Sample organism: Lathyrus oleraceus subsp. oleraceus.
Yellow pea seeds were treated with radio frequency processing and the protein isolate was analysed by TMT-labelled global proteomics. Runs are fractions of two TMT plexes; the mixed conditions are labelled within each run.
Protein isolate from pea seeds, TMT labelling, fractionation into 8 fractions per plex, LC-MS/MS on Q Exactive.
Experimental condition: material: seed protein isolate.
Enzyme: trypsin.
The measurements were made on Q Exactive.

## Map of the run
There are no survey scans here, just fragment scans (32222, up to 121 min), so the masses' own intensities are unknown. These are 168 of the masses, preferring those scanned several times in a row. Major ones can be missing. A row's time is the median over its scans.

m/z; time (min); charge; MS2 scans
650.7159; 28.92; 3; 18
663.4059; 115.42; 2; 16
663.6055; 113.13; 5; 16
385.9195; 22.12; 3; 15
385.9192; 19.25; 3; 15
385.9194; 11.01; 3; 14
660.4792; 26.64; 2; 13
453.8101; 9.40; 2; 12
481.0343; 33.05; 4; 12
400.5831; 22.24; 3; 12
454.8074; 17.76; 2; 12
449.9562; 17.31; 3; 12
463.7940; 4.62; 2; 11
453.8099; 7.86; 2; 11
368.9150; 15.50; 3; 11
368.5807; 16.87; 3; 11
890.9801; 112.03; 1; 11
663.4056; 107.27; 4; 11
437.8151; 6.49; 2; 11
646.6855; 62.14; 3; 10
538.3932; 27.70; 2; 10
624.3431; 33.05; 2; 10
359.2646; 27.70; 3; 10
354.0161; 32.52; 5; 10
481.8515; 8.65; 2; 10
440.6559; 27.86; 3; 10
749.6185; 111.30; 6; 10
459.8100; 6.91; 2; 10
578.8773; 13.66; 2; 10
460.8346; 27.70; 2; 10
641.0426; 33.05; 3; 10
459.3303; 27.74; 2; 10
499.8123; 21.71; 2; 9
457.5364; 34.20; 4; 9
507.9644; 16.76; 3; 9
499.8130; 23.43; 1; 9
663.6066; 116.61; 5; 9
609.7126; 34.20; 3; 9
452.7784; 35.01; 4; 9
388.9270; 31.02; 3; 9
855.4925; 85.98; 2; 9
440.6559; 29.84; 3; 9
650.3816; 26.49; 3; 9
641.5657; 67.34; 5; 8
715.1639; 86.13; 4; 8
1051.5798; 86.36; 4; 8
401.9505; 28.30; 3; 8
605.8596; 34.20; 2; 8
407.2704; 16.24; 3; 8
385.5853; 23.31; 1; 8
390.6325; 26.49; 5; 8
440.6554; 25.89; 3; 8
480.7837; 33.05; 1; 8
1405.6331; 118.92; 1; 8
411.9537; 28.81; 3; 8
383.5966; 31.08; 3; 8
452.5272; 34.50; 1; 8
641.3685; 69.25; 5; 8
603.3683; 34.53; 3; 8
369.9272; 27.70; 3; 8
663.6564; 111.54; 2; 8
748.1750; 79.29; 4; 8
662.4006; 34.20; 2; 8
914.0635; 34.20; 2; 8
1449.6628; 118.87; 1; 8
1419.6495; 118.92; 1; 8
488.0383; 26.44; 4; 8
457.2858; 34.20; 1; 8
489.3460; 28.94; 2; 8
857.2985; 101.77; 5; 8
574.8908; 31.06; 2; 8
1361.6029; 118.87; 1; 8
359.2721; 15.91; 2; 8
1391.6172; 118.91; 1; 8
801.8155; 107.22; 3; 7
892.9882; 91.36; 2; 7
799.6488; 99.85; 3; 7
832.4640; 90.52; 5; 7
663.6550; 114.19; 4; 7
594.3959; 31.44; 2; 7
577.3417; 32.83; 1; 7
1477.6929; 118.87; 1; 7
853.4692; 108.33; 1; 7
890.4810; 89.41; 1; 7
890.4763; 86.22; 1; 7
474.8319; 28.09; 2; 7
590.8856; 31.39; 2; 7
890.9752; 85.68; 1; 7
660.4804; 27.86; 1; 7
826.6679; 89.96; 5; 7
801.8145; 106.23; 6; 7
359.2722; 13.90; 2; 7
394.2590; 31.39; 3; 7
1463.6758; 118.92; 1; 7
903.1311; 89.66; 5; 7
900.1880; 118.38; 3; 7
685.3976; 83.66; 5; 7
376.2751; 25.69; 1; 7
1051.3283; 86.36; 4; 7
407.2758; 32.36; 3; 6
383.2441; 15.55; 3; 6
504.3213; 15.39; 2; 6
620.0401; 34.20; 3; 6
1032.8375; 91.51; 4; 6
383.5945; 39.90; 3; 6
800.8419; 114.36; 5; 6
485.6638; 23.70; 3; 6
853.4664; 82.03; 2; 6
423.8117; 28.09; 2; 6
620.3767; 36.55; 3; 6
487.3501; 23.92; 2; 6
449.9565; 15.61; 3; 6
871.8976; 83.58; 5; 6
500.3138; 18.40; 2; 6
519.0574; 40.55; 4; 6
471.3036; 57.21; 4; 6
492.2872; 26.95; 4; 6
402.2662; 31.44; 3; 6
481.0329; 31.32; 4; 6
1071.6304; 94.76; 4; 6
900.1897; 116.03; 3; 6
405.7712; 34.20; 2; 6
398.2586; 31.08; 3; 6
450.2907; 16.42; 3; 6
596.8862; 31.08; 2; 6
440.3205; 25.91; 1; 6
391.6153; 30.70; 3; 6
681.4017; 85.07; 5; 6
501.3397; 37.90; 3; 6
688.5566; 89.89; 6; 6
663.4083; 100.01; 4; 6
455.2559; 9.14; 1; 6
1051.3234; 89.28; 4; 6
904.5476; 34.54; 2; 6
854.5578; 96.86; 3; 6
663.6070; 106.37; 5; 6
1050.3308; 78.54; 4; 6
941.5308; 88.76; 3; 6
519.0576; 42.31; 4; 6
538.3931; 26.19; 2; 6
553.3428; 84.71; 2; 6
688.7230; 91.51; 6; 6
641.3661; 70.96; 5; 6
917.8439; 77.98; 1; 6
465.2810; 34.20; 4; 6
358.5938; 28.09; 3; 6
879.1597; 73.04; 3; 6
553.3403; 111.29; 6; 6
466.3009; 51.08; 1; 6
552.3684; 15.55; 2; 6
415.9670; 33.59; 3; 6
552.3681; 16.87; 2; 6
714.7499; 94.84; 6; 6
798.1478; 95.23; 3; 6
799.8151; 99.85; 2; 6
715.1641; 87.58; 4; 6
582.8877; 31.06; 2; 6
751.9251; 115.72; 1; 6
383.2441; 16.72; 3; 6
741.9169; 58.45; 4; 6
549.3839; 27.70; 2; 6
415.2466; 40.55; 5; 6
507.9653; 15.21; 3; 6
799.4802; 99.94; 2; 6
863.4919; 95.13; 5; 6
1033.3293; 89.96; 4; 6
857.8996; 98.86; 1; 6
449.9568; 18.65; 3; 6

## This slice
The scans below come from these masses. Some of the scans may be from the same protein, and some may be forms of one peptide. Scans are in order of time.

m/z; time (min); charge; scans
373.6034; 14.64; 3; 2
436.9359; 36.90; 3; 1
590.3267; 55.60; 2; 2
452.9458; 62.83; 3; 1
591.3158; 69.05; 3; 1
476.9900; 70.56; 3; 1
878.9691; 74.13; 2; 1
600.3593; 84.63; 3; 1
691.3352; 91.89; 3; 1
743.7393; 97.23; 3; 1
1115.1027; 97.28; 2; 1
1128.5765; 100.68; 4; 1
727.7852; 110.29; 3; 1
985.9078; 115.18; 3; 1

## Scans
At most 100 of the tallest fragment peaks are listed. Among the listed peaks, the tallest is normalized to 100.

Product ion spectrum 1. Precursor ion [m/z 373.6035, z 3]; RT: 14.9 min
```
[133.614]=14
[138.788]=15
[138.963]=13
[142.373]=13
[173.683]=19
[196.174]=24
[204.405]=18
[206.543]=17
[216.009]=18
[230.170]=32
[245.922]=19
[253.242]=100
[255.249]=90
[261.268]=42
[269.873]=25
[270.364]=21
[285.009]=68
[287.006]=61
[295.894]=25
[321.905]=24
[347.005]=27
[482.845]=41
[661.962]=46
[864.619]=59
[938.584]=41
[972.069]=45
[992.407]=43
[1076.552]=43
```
Peptide: none found

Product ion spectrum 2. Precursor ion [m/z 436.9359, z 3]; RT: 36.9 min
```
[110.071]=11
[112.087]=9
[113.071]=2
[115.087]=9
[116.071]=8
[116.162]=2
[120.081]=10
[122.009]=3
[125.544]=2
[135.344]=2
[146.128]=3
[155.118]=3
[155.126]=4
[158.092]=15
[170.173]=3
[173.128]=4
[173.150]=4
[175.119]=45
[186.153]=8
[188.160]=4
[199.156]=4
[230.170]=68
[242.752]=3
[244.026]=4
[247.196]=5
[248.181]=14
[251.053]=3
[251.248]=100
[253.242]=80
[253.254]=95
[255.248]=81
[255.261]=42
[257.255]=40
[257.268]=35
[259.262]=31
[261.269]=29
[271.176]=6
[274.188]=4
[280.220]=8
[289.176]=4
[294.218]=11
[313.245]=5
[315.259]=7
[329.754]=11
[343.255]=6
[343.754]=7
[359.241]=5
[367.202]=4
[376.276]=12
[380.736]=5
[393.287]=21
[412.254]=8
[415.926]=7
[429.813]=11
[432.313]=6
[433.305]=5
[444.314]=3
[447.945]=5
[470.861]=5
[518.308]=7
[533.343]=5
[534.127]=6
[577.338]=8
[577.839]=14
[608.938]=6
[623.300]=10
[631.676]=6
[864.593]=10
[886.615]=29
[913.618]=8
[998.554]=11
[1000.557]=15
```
Peptide: [+229.1629]-K[+229.1629]VVTC[+45.9877]VR
Conf.: good
Protein: formate--tetrahydrofolate ligase (KIW84_066450, A0A9D4WI23)
What each peak is: y1+ +R = 175.12 | y2+ +V = 274.19 | y5+ +VTC[+45.9877] = 623.30 | b1++ +[+229.1629]-K[+229.1629] = 294.22 | b2++ +V = 343.75 | b3++ +V = 393.29 | b4+ +T = 886.62 | b5++ +C[+45.9877] = 518.31 | y1-NH3+ = 158.09 | immonium R-NH3 = 112.09 | intact tag = 230.17

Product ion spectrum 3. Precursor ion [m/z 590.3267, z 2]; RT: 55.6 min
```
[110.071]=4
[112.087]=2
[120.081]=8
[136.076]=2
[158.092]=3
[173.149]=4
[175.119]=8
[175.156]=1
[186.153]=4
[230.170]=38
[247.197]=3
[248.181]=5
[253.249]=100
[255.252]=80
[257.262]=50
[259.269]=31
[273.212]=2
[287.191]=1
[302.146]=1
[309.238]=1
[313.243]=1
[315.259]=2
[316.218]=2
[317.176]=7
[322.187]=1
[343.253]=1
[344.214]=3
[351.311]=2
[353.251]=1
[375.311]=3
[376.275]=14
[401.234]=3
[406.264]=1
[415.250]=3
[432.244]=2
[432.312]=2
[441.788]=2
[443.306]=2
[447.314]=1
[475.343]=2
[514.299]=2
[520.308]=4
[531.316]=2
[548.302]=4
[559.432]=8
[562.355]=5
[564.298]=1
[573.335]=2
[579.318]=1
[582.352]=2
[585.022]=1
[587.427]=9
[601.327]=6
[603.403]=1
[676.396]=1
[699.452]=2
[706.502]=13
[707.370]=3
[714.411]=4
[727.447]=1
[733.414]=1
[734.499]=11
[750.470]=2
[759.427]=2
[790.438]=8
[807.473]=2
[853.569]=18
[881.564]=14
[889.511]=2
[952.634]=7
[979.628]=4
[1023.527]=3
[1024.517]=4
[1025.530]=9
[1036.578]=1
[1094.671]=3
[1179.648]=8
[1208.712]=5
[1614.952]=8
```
Peptide: [TMT6plex]-GAGWLFGSR
Conf.: good
Protein: Phytochrome-associated serine/threonine-protein phosphatase (FYPP, Q8LSN3)
What each peak is: y1+ +R = 175.12 | y5+ = 579.32 | b1+ +[TMT6plex]-G = 287.19 | b3+ +AG = 415.25 | b4+ +W = 601.33 | b5+ +L = 714.41 | y1-NH3+ = 158.09 | y3-NH3+ = 302.15 | a4+ = 573.34 | parent+ = 1179.65 | immonium R-NH3 = 112.09 | immonium F = 120.08 | intact tag = 230.17

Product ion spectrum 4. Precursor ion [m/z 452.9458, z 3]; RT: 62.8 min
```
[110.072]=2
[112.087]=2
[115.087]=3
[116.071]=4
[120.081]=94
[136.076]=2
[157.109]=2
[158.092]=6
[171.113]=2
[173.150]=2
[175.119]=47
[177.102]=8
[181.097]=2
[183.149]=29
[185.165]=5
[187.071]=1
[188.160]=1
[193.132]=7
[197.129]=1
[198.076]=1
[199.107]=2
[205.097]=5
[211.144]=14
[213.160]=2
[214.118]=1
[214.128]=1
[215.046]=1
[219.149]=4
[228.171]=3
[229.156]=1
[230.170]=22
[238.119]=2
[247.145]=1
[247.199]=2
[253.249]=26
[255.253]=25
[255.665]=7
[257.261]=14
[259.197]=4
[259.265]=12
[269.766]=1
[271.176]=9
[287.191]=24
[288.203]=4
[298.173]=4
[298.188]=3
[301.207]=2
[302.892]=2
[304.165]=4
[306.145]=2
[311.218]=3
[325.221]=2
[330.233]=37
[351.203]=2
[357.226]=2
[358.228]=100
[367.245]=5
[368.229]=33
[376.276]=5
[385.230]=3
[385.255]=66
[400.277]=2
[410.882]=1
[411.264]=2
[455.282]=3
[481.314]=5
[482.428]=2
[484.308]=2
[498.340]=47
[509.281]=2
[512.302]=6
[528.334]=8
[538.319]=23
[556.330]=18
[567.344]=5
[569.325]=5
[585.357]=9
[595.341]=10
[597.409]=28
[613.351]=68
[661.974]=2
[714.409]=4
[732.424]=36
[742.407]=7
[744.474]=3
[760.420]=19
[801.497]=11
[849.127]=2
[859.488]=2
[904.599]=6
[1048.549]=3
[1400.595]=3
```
Peptide: [TMT6plex]-GAPTGFVLPIR
Conf.: firm
Protein: formate--tetrahydrofolate ligase (KIW84_066450, A0A9D4WI23)
What each peak is: y1+ +R = 175.12 | y2+ +I = 288.20 | y3+ +P = 385.26 | y3++ = 193.13 | y4+ +L = 498.34 | y5+ +V = 597.41 | y6+ +F = 744.47 | y7+ +G = 801.50 | b1+ +[TMT6plex]-G = 287.19 | b2+ +A = 358.23 | b3+ +P = 455.28 | b4+ +T = 556.33 | b5+ +G = 613.35 | b6+ +F = 760.42 | b7+ +V = 859.49 | y1-H2O+ = 157.11 | y1-NH3+ = 158.09 | y2-NH3+ = 271.18 | y3-H2O+ = 367.25 | y3-NH3+ = 368.23 | y4-NH3+ = 481.31 | b4-H2O+ = 538.32 | b5-H2O+ = 595.34 | b6-H2O+ = 742.41 | a1+ = 259.20 | a2+ = 330.23 | a4+ = 528.33 | a5+ = 585.36 | a6+ = 732.42 | int PT-CO = 171.11 | int GF-CO = 177.10 | int PT-H2O = 181.10 | int LP-CO = 183.15 | int VL-CO = 185.17 | int PT = 199.11 | int GF = 205.10 | int LP = 211.14 | int VL = 213.16 | int FV-CO = 219.15 | int FV = 247.15 | int GFV = 304.17 | int TGF = 306.15 | immonium R-NH3 = 112.09 | immonium F = 120.08 | intact tag = 230.17

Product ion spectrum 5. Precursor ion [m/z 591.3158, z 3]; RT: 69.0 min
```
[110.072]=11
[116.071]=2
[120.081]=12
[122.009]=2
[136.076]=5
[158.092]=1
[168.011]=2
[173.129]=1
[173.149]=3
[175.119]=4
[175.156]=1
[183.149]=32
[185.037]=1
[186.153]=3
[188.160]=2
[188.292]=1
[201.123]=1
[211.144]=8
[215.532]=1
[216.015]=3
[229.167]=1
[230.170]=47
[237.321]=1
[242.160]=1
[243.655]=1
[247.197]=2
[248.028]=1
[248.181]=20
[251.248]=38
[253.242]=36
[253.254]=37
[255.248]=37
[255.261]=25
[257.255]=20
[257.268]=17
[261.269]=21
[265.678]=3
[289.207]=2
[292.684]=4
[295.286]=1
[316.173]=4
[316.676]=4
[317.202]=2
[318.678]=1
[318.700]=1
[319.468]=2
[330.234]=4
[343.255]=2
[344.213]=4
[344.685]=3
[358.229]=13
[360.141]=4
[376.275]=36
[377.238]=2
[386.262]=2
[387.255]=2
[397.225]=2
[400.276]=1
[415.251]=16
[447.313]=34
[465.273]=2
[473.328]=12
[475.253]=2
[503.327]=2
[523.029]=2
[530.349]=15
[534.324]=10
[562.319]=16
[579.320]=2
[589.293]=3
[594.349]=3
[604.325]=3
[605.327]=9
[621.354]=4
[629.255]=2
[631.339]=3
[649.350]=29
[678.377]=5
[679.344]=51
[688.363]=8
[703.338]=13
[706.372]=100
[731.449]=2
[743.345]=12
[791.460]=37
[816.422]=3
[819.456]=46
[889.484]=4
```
Peptide: [+229.1629]-QGFSGLPIC[+45.9877]M[+15.9949]AK[+229.1629]
Conf.: good
Protein: formate--tetrahydrofolate ligase (KIW84_066450, A0A9D4WI23)
What each peak is: y1+ +K[+229.1629] = 376.28 | y2+ +A = 447.31 | y3+ +M[+15.9949] = 594.35 | y4+ +C[+45.9877] = 743.35 | y10++ = 679.34 | b1+ +[+229.1629]-Q = 358.23 | b2+ +G = 415.25 | b3+ +F = 562.32 | b4+ +S = 649.35 | b5+ +G = 706.37 | b6+ +L = 819.46 | y3-CH4SO+ = 530.35 | y6-CH4SO+ = 889.48 | b4-H2O+ = 631.34 | b5-H2O+ = 688.36 | a1+ = 330.23 | a2+ = 387.26 | a3+ = 534.32 | a4+ = 621.35 | a5+ = 678.38 | a6+ = 791.46 | int LP-CO = 183.15 | int LP = 211.14 | int PIC[+45.9877] = 360.14 | immonium F = 120.08 | intact tag = 230.17

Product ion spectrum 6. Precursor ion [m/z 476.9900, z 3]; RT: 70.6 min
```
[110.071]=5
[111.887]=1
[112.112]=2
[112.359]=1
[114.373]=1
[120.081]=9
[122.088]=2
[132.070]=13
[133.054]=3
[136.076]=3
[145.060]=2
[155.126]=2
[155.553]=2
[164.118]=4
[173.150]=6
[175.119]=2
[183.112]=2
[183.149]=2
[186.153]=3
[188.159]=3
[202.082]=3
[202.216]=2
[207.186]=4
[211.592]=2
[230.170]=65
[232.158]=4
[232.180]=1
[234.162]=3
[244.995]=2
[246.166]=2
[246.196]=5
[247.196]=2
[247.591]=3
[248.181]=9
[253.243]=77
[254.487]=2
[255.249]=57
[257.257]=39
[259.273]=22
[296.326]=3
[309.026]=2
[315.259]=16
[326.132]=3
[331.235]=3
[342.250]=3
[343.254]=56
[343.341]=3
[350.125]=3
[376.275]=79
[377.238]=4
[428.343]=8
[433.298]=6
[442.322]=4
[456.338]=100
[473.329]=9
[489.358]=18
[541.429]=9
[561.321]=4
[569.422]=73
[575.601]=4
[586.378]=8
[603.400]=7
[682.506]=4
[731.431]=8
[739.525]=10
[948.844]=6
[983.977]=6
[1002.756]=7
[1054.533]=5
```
Peptide: [TMT6plex]-LLLIGSNLK[TMT6plex]
Conf.: firm
Protein: pyridoxal kinase (KIW84_021346, A0A9D4Y9M6)
What each peak is: y1+ +K[TMT6plex] = 376.28 | y2+ +L = 489.36 | y3+ +N = 603.40 | b1+ +[TMT6plex]-L = 343.25 | b2+ +L = 456.34 | b3+ +L = 569.42 | b4+ +I = 682.51 | b5+ +G = 739.53 | y3-NH3+ = 586.38 | a1+ = 315.26 | a2+ = 428.34 | a3+ = 541.43 | int GS = 145.06 | int SN = 202.08 | intact tag = 230.17

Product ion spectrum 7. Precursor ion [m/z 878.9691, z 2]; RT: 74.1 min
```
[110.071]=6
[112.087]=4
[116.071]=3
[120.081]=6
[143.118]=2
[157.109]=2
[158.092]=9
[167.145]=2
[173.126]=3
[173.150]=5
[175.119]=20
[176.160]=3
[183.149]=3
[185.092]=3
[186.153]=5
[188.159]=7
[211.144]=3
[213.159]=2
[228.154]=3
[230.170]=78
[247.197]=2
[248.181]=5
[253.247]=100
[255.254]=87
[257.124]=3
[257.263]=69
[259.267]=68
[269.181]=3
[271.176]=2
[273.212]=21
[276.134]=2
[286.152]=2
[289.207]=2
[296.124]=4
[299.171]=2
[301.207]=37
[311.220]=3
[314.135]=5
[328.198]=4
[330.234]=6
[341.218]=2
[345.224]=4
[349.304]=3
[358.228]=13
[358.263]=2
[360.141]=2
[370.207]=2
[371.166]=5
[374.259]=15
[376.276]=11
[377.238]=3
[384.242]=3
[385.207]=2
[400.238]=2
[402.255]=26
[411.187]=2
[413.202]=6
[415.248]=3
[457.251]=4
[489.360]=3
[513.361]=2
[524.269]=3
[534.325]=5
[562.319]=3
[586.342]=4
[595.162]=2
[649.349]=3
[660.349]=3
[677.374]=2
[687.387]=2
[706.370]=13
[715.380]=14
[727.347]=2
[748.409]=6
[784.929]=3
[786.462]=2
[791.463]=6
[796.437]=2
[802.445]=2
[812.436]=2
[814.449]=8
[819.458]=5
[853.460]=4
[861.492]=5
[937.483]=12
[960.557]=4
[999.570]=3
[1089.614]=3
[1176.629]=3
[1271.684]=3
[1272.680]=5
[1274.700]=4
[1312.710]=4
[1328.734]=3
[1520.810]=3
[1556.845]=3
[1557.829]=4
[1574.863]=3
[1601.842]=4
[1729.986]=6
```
Peptide: [+229.1629]-QGFSGLPIC[+45.9877]MAK[+229.1629] isolated at M+1
Conf.: fair
Protein: formate--tetrahydrofolate ligase (KIW84_066450, A0A9D4WI23), if the peptide is right
What each peak is: y1+ +K[+229.1629] = 376.28 | y4+ +C[+45.9877]MA = 727.35 | y6+ +PI = 937.48 | b1+ +[+229.1629]-Q = 358.23 | b2+ +G = 415.25 | b3+ +F = 562.32 | b4+ +S = 649.35 | b5+ +G = 706.37 | b6+ +L = 819.46 | y1-H2O+ = 358.26 | a1+ = 330.23 | a3+ = 534.33 | a6+ = 791.46 | immonium F = 120.08 | intact tag = 230.17

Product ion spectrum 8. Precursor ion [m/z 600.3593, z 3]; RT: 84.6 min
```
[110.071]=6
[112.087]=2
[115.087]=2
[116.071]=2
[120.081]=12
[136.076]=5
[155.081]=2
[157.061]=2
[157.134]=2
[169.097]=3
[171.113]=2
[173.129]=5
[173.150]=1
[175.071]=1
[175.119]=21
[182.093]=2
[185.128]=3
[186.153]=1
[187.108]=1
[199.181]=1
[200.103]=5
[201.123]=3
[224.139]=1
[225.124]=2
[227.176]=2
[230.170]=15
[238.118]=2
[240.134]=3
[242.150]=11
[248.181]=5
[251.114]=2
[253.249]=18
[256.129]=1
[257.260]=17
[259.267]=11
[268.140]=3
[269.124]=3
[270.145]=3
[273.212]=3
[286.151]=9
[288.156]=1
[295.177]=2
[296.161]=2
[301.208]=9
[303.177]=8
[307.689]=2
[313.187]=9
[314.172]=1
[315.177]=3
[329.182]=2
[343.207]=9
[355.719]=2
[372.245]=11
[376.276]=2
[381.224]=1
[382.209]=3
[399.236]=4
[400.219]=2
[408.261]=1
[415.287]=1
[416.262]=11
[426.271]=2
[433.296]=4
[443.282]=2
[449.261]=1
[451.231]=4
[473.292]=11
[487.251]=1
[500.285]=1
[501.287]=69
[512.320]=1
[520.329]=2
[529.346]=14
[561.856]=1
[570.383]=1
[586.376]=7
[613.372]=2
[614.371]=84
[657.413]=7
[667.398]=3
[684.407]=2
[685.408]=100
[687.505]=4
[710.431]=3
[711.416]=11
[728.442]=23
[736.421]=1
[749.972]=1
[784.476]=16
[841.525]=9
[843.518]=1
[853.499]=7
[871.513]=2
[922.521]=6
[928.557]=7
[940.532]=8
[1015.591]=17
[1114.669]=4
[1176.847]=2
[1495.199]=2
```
Peptide: [TMT6plex]-AAELAVSSLQALLQR
Conf.: firm
Protein: pyridoxal kinase (KIW84_021346, A0A9D4Y9M6)
What each peak is: y1+ +R = 175.12 | y2+ +Q = 303.18 | y3+ +L = 416.26 | y4+ +L = 529.35 | y6+ +QA = 728.44 | y7+ +L = 841.53 | y8+ +S = 928.56 | y9+ +S = 1015.59 | b1+ +[TMT6plex]-A = 301.21 | b2+ +A = 372.25 | b3+ +E = 501.29 | b4+ +L = 614.37 | b5+ +A = 685.41 | b6+ +V = 784.48 | b7+ +S = 871.51 | y2-NH3+ = 286.15 | y3-NH3+ = 399.24 | y4-NH3+ = 512.32 | y6-NH3+ = 711.42 | b5-H2O+ = 667.40 | b7-H2O+ = 853.50 | b8-H2O+ = 940.53 | a1+ = 273.21 | a3+ = 473.29 | a4+ = 586.38 | a5+ = 657.41 | a7+ = 843.52 | int SS-H2O = 157.06 | int LA-CO = 157.13 | int VS-H2O = 169.10 | int AV = 171.11 | int SL-CO = 173.13 | int SS = 175.07 | int LA = 185.13 | int VS = 187.11 | int LL-CO = 199.18 | int QA = 200.10 | int SL = 201.12 | int LL = 227.18 | int LQ = 242.15 | int SSL-H2O = 270.15 | int SSL = 288.16 | int AEL-H2O = 296.16 | int LQA = 313.19 | int AEL = 314.17 | int SLQ = 329.18 | int SLQA = 400.22 | int LQAL = 426.27 | immonium R-NH3 = 112.09 | intact tag = 230.17

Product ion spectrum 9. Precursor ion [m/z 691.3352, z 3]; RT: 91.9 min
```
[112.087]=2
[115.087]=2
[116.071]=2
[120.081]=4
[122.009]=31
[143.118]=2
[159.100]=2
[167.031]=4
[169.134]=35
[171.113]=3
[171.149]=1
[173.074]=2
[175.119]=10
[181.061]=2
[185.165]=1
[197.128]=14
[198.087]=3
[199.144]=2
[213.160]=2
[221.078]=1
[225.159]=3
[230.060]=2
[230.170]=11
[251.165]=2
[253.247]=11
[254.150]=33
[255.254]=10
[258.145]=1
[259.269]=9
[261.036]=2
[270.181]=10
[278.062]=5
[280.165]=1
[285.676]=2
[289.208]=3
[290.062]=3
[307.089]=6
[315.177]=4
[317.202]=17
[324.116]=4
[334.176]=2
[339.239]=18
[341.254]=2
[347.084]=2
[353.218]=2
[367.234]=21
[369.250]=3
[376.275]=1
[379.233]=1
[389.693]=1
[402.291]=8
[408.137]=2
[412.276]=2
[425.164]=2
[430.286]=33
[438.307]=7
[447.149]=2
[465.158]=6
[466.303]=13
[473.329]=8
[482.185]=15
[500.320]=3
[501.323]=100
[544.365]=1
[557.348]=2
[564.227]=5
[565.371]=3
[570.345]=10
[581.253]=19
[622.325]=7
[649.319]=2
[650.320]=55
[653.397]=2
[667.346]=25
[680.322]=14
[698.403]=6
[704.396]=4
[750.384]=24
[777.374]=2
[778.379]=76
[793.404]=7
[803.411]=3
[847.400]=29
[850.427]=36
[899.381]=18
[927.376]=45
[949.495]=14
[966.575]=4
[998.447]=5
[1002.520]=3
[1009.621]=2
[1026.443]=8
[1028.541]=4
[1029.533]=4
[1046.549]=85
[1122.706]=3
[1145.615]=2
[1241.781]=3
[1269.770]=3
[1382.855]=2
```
Peptide: [+229.1629]-SLAC[+45.9877]QC[+45.9877]VPVGLVVGTC[+45.9877]R
Conf.: good
Protein: Albumin-1 A (KIW84_011865, A0A9D5BG38)
What each peak is: y1+ +R = 175.12 | y2+ +C[+45.9877] = 324.12 | y3+ +T = 425.16 | y4+ +G = 482.19 | y5+ +V = 581.25 | y6+ +V = 680.32 | y7+ +L = 793.40 | y8+ +G = 850.43 | y9+ +V = 949.50 | y10+ +P = 1046.55 | y11+ +V = 1145.62 | b1+ +[+229.1629]-S = 317.20 | b2+ +L = 430.29 | b3+ +A = 501.32 | b4+ +C[+45.9877] = 650.32 | b5+ +Q = 778.38 | b6+ +C[+45.9877] = 927.38 | b7+ +V = 1026.44 | y2-NH3+ = 307.09 | y3-NH3+ = 408.14 | y4-NH3+ = 465.16 | y5-NH3+ = 564.23 | y10-H2O+ = 1028.54 | b2-H2O+ = 412.28 | a1+ = 289.21 | a2+ = 402.29 | a3+ = 473.33 | a4+ = 622.33 | a5+ = 750.38 | a6+ = 899.38 | a7+ = 998.45 | int GL-CO = 143.12 | int VP-CO = 169.13 | int GL = 171.11 | int VV-CO = 171.15 | int LV-CO = 185.17 | int VP = 197.13 | int VV = 199.14 | int LV = 213.16 | int PVG = 254.15 | int VGT = 258.15 | int VGL = 270.18 | int C[+45.9877]Q = 278.06 | int VPVG = 353.22 | int PVGL = 367.23 | int VGLV = 369.25 | int PVGLV = 466.30 | int PVGLVV = 565.37 | immonium R-NH3 = 112.09 | intact tag = 230.17

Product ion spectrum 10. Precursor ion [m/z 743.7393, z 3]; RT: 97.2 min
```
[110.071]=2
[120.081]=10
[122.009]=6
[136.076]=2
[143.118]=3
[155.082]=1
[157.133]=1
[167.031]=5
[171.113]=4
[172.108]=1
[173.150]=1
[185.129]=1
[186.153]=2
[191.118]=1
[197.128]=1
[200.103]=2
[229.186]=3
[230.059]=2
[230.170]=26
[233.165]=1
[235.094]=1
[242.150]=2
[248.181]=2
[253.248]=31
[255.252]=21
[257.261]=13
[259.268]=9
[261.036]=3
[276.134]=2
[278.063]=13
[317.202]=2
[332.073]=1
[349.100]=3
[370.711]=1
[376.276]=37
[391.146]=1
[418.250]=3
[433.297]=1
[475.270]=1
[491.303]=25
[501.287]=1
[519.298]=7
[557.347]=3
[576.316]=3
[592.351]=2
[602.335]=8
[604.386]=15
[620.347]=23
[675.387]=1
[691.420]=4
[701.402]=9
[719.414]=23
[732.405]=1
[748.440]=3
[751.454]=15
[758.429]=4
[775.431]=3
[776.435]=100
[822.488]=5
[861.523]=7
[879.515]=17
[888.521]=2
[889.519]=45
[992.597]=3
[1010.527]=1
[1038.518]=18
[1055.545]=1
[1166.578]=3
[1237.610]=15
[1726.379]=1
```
Peptide: [+229.1629]-STTTVGLC[+45.9877]QALGAFLDK[+229.1629]
Conf.: good
Protein: formate--tetrahydrofolate ligase (KIW84_066450, A0A9D4WI23)
What each peak is: y1+ +K[+229.1629] = 376.28 | y2+ +D = 491.30 | y3+ +L = 604.39 | y4+ +F = 751.45 | y5+ +A = 822.49 | y6+ +G = 879.52 | y7+ +L = 992.60 | b1+ +[+229.1629]-S = 317.20 | b2+ +T = 418.25 | b3+ +T = 519.30 | b4+ +T = 620.35 | b5+ +V = 719.41 | b6+ +G = 776.44 | b7+ +L = 889.52 | b8+ +C[+45.9877] = 1038.52 | b9+ +Q = 1166.58 | b10+ +A = 1237.61 | b3-H2O+ = 501.29 | b4-H2O+ = 602.34 | b5-H2O+ = 701.40 | b6-H2O+ = 758.43 | a4+ = 592.35 | a5+ = 691.42 | a6+ = 748.44 | a7+ = 861.52 | a8+ = 1010.53 | int GL-CO = 143.12 | int AL-CO = 157.13 | int GL = 171.11 | int QA-CO = 172.11 | int AL = 185.13 | int QA = 200.10 | int ALG = 242.15 | int GAF = 276.13 | int C[+45.9877]Q = 278.06 | int C[+45.9877]QA = 349.10 | int LC[+45.9877]Q = 391.15 | immonium F = 120.08 | intact tag = 230.17

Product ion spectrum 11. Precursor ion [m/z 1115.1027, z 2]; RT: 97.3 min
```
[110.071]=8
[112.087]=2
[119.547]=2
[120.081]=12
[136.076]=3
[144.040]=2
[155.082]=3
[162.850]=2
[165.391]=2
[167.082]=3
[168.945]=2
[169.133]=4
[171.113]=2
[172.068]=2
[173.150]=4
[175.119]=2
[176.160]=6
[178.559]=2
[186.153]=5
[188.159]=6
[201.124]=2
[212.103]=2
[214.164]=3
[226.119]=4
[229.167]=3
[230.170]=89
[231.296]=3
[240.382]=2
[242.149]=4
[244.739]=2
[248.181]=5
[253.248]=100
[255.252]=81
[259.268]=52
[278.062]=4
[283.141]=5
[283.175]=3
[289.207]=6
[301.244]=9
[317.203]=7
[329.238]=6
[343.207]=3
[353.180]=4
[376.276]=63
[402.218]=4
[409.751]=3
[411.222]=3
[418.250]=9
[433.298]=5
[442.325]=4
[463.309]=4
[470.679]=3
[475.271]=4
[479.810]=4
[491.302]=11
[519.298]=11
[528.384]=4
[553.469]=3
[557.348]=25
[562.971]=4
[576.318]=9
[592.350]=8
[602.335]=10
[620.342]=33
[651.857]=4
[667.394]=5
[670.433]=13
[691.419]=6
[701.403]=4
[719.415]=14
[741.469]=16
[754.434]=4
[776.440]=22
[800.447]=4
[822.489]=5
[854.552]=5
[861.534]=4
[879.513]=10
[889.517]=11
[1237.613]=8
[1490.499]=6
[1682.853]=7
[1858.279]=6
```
Same neutral mass as scan 10, at another charge and at about the same time. Recurring here: scan 10's b5+, b6+, b7+, b10+, y1+, y2+, y5+ and y6+.
Peptide: [+229.1629]-STTTVGLC[+45.9877]QALGAFLDK[+229.1629]
Conf.: good
Protein: formate--tetrahydrofolate ligase (KIW84_066450, A0A9D4WI23)
What each peak is: y1+ +K[+229.1629] = 376.28 | y2+ +D = 491.30 | y5+ +AFL = 822.49 | y6+ +G = 879.51 | b1+ +[+229.1629]-S = 317.20 | b2+ +T = 418.25 | b3+ +T = 519.30 | b4+ +T = 620.34 | b5+ +V = 719.42 | b6+ +G = 776.44 | b7+ +L = 889.52 | b10+ +C[+45.9877]QA = 1237.61 | b4-H2O+ = 602.34 | b5-H2O+ = 701.40 | a1+ = 289.21 | a4+ = 592.35 | a5+ = 691.42 | int ALG = 242.15 | immonium F = 120.08 | intact tag = 230.17

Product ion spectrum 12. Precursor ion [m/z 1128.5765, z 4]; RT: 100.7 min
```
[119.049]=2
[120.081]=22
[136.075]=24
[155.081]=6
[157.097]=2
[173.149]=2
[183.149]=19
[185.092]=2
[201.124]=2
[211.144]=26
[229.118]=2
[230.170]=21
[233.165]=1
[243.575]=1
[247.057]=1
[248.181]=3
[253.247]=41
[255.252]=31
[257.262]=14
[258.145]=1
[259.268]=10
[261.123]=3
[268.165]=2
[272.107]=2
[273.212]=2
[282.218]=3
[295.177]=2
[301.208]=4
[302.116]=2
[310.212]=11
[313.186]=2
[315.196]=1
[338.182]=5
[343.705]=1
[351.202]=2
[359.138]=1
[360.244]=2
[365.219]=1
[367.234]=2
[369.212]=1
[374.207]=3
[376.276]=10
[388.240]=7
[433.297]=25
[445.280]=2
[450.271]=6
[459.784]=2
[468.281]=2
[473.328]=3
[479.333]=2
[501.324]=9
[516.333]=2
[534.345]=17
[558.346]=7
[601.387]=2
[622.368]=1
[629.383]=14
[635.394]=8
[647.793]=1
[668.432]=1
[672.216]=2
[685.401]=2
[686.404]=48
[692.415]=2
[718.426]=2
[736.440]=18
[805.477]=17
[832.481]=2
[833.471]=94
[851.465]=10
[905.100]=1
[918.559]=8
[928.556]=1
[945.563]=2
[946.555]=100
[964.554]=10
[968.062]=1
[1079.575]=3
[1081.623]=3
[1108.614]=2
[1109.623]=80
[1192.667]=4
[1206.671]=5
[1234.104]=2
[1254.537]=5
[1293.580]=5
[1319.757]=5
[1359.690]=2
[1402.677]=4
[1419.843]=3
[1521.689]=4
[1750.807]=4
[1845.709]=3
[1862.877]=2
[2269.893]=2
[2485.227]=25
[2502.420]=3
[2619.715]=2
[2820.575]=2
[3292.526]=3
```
Peptide: [+229.1629]-ASIGAGFIYPLVGTMSTMPGLPTRPC[+45.9877]FYDIDIDTTTGK[+229.1629]
Conf.: good
Protein: formate--tetrahydrofolate ligase (KIW84_066450, A0A9D4WI23)
What each peak is: y1+ +K[+229.1629] = 376.28 | y2+ +G = 433.30 | y3+ +T = 534.35 | y4+ +T = 635.39 | y5+ +T = 736.44 | y6+ +D = 851.47 | y7+ +I = 964.55 | y8+ +D = 1079.58 | y9+ +I = 1192.67 | y20+ = 2485.23 | y23++ +STM = 1402.68 | b1+ +[+229.1629]-A = 301.21 | b2+ +S = 388.24 | b3+ +I = 501.32 | b4+ +G = 558.35 | b5+ +A = 629.38 | b6+ +G = 686.40 | b7+ +F = 833.47 | b8+ +I = 946.56 | b9+ +Y = 1109.62 | b10+ +P = 1206.67 | b11+ +L = 1319.76 | y3-H2O+ = 516.33 | y5-H2O+ = 718.43 | y20-H2O++ = 1234.10 | a1+ = 273.21 | a2+ = 360.24 | a3+ = 473.33 | a5+ = 601.39 | a7+ = 805.48 | a8+ = 918.56 | a9+ = 1081.62 | int PG = 155.08 | int VG = 157.10 | int PL-CO = 183.15 | int SI = 201.12 | int PL = 211.14 | int DI = 229.12 | int PC[+45.9877] = 247.06 | int SIG = 258.15 | int YP = 261.12 | int PGL = 268.17 | int PLV = 310.21 | int PGLP = 365.22 | int PLVG = 367.23 | int GLPT = 369.21 | int IYP = 374.21 | int PLVGT = 468.28 | int PGLPTR = 622.37 | int PC[+45.9877]FYD = 672.22 | immonium F = 120.08 | immonium Y = 136.08 | intact tag = 230.17

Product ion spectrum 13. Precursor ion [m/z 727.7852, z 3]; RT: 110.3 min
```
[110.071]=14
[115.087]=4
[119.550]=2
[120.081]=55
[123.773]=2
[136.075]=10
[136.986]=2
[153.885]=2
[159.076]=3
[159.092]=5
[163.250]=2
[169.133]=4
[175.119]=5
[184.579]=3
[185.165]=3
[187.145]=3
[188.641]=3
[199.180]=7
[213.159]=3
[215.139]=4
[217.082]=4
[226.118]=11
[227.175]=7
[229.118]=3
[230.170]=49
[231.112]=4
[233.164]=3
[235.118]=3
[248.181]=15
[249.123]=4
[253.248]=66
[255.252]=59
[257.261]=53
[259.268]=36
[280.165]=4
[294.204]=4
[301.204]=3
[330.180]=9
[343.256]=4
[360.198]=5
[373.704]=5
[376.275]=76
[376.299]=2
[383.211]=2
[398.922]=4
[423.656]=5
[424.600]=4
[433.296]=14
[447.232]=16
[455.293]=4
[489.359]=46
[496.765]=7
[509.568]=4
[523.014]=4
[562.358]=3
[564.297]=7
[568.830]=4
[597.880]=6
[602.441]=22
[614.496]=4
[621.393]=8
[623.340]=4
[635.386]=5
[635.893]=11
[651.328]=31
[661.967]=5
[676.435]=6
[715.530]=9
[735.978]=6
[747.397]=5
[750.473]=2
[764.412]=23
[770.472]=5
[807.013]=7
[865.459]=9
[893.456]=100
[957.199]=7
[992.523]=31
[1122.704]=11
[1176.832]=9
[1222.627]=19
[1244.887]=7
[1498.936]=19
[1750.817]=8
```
Peptide: [TMT6plex]-GYNSLEVFTILLLLK[TMT6plex]
Conf.: firm
Protein: Phytochrome-associated serine/threonine-protein phosphatase (FYPP, Q8LSN3)
What each peak is: y1+ +K[TMT6plex] = 376.28 | y1++ = 188.64 | y2+ +L = 489.36 | y3+ +L = 602.44 | y4+ +L = 715.53 | b3+ +[TMT6plex]-GYN = 564.30 | b4+ +S = 651.33 | b5+ +L = 764.41 | b6+ +E = 893.46 | b7+ +V = 992.52 | b9-H2O+ = 1222.63 | a6+ = 865.46 | int TI-CO = 187.15 | int IL-CO = 199.18 | int TI = 215.14 | int IL = 227.18 | int EV = 229.12 | int FT-H2O = 231.11 | int FT = 249.12 | immonium F = 120.08 | immonium Y = 136.08 | intact tag = 230.17

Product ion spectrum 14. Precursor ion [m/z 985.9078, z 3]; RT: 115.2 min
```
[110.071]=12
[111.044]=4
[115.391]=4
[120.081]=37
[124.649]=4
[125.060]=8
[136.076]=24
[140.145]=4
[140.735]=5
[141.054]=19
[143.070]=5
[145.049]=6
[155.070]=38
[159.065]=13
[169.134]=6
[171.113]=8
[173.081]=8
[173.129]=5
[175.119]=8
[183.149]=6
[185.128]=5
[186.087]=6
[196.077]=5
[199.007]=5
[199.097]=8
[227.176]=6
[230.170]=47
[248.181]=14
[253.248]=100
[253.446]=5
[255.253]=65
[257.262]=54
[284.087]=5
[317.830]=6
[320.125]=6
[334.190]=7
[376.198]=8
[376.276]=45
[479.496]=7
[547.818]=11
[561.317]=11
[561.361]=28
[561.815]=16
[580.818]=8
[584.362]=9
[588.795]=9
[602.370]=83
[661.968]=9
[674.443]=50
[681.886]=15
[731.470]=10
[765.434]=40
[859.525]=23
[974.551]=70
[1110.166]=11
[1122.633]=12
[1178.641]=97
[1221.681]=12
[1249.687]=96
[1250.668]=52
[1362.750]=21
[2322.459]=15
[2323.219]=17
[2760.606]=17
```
Peptide: [TMT6plex]-AFIIGQDFGAIIAYLVAVVYPEK[TMT6plex]
Conf.: firm
Protein: AB hydrolase-1 domain-containing protein (KIW84_057505, A0A9D4X193)
What each peak is: y1+ +K[TMT6plex] = 376.28 | y3+ +PE = 602.37 | y4+ +Y = 765.43 | b3+ +[TMT6plex]-AFI = 561.36 | b4+ +I = 674.44 | b5+ +G = 731.47 | b6+ +Q = 859.53 | b7+ +D = 974.55 | b9+ +FG = 1178.64 | b10+ +A = 1249.69 | b11+ +I = 1362.75 | y3-H2O+ = 584.36 | a10+ = 1221.68 | int IG = 171.11 | int AI = 185.13 | int GQ = 186.09 | int II = 227.18 | int DFG = 320.13 | immonium F = 120.08 | immonium Y = 136.08 | intact tag = 230.17

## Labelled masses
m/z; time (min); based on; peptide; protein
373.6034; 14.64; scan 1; no label; -
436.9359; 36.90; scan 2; [+229.1629]-K[+229.1629]VVTC[+45.9877]VR; formate--tetrahydrofolate ligase (A0A9D4WI23)
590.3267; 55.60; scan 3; [TMT6plex]-GAGWLFGSR; FYPP
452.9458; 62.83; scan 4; [TMT6plex]-GAPTGFVLPIR; formate--tetrahydrofolate ligase (A0A9D4WI23)
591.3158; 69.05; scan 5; [+229.1629]-QGFSGLPIC[+45.9877]M[+15.9949]AK[+229.1629]; formate--tetrahydrofolate ligase (A0A9D4WI23)
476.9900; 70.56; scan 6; [TMT6plex]-LLLIGSNLK[TMT6plex]; pyridoxal kinase (A0A9D4Y9M6)
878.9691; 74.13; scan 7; [+229.1629]-QGFSGLPIC[+45.9877]MAK[+229.1629] isolated at M+1 (uncertain); formate--tetrahydrofolate ligase (A0A9D4WI23), if the peptide is right
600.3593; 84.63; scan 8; [TMT6plex]-AAELAVSSLQALLQR; pyridoxal kinase (A0A9D4Y9M6)
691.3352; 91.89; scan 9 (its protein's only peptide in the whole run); [+229.1629]-SLAC[+45.9877]QC[+45.9877]VPVGLVVGTC[+45.9877]R; Albumin-1 A (A0A9D5BG38) (rests on one peptide)
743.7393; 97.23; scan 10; [+229.1629]-STTTVGLC[+45.9877]QALGAFLDK[+229.1629]; formate--tetrahydrofolate ligase (A0A9D4WI23)
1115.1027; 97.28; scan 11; [+229.1629]-STTTVGLC[+45.9877]QALGAFLDK[+229.1629]; formate--tetrahydrofolate ligase (A0A9D4WI23)
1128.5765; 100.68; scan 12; [+229.1629]-ASIGAGFIYPLVGTMSTMPGLPTRPC[+45.9877]FYDIDIDTTTGK[+229.1629]; formate--tetrahydrofolate ligase (A0A9D4WI23)
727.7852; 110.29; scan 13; [TMT6plex]-GYNSLEVFTILLLLK[TMT6plex]; FYPP
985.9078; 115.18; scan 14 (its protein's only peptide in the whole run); [TMT6plex]-AFIIGQDFGAIIAYLVAVVYPEK[TMT6plex]; AB hydrolase-1 domain-containing protein (A0A9D4X193) (rests on one peptide)

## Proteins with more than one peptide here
- Scans 2, 4, 5, 10, 11 and 12: 5 peptides of formate--tetrahydrofolate ligase (KIW84_066450, A0A9D4WI23). These scans cover residues 146-169, 615-626, 639-649 and 653-690 of its 695 residues. Scan 7 may belong here too.
- Scans 3 and 13: 2 peptides of Phytochrome-associated serine/threonine-protein phosphatase (FYPP, Q8LSN3). These scans cover residues 83-97 and 208-216 of its 303 residues.
- Scans 6 and 8: 2 peptides of pyridoxal kinase (KIW84_021346, A0A9D4Y9M6). These scans cover residues 200-208 and 253-267 of its 308 residues.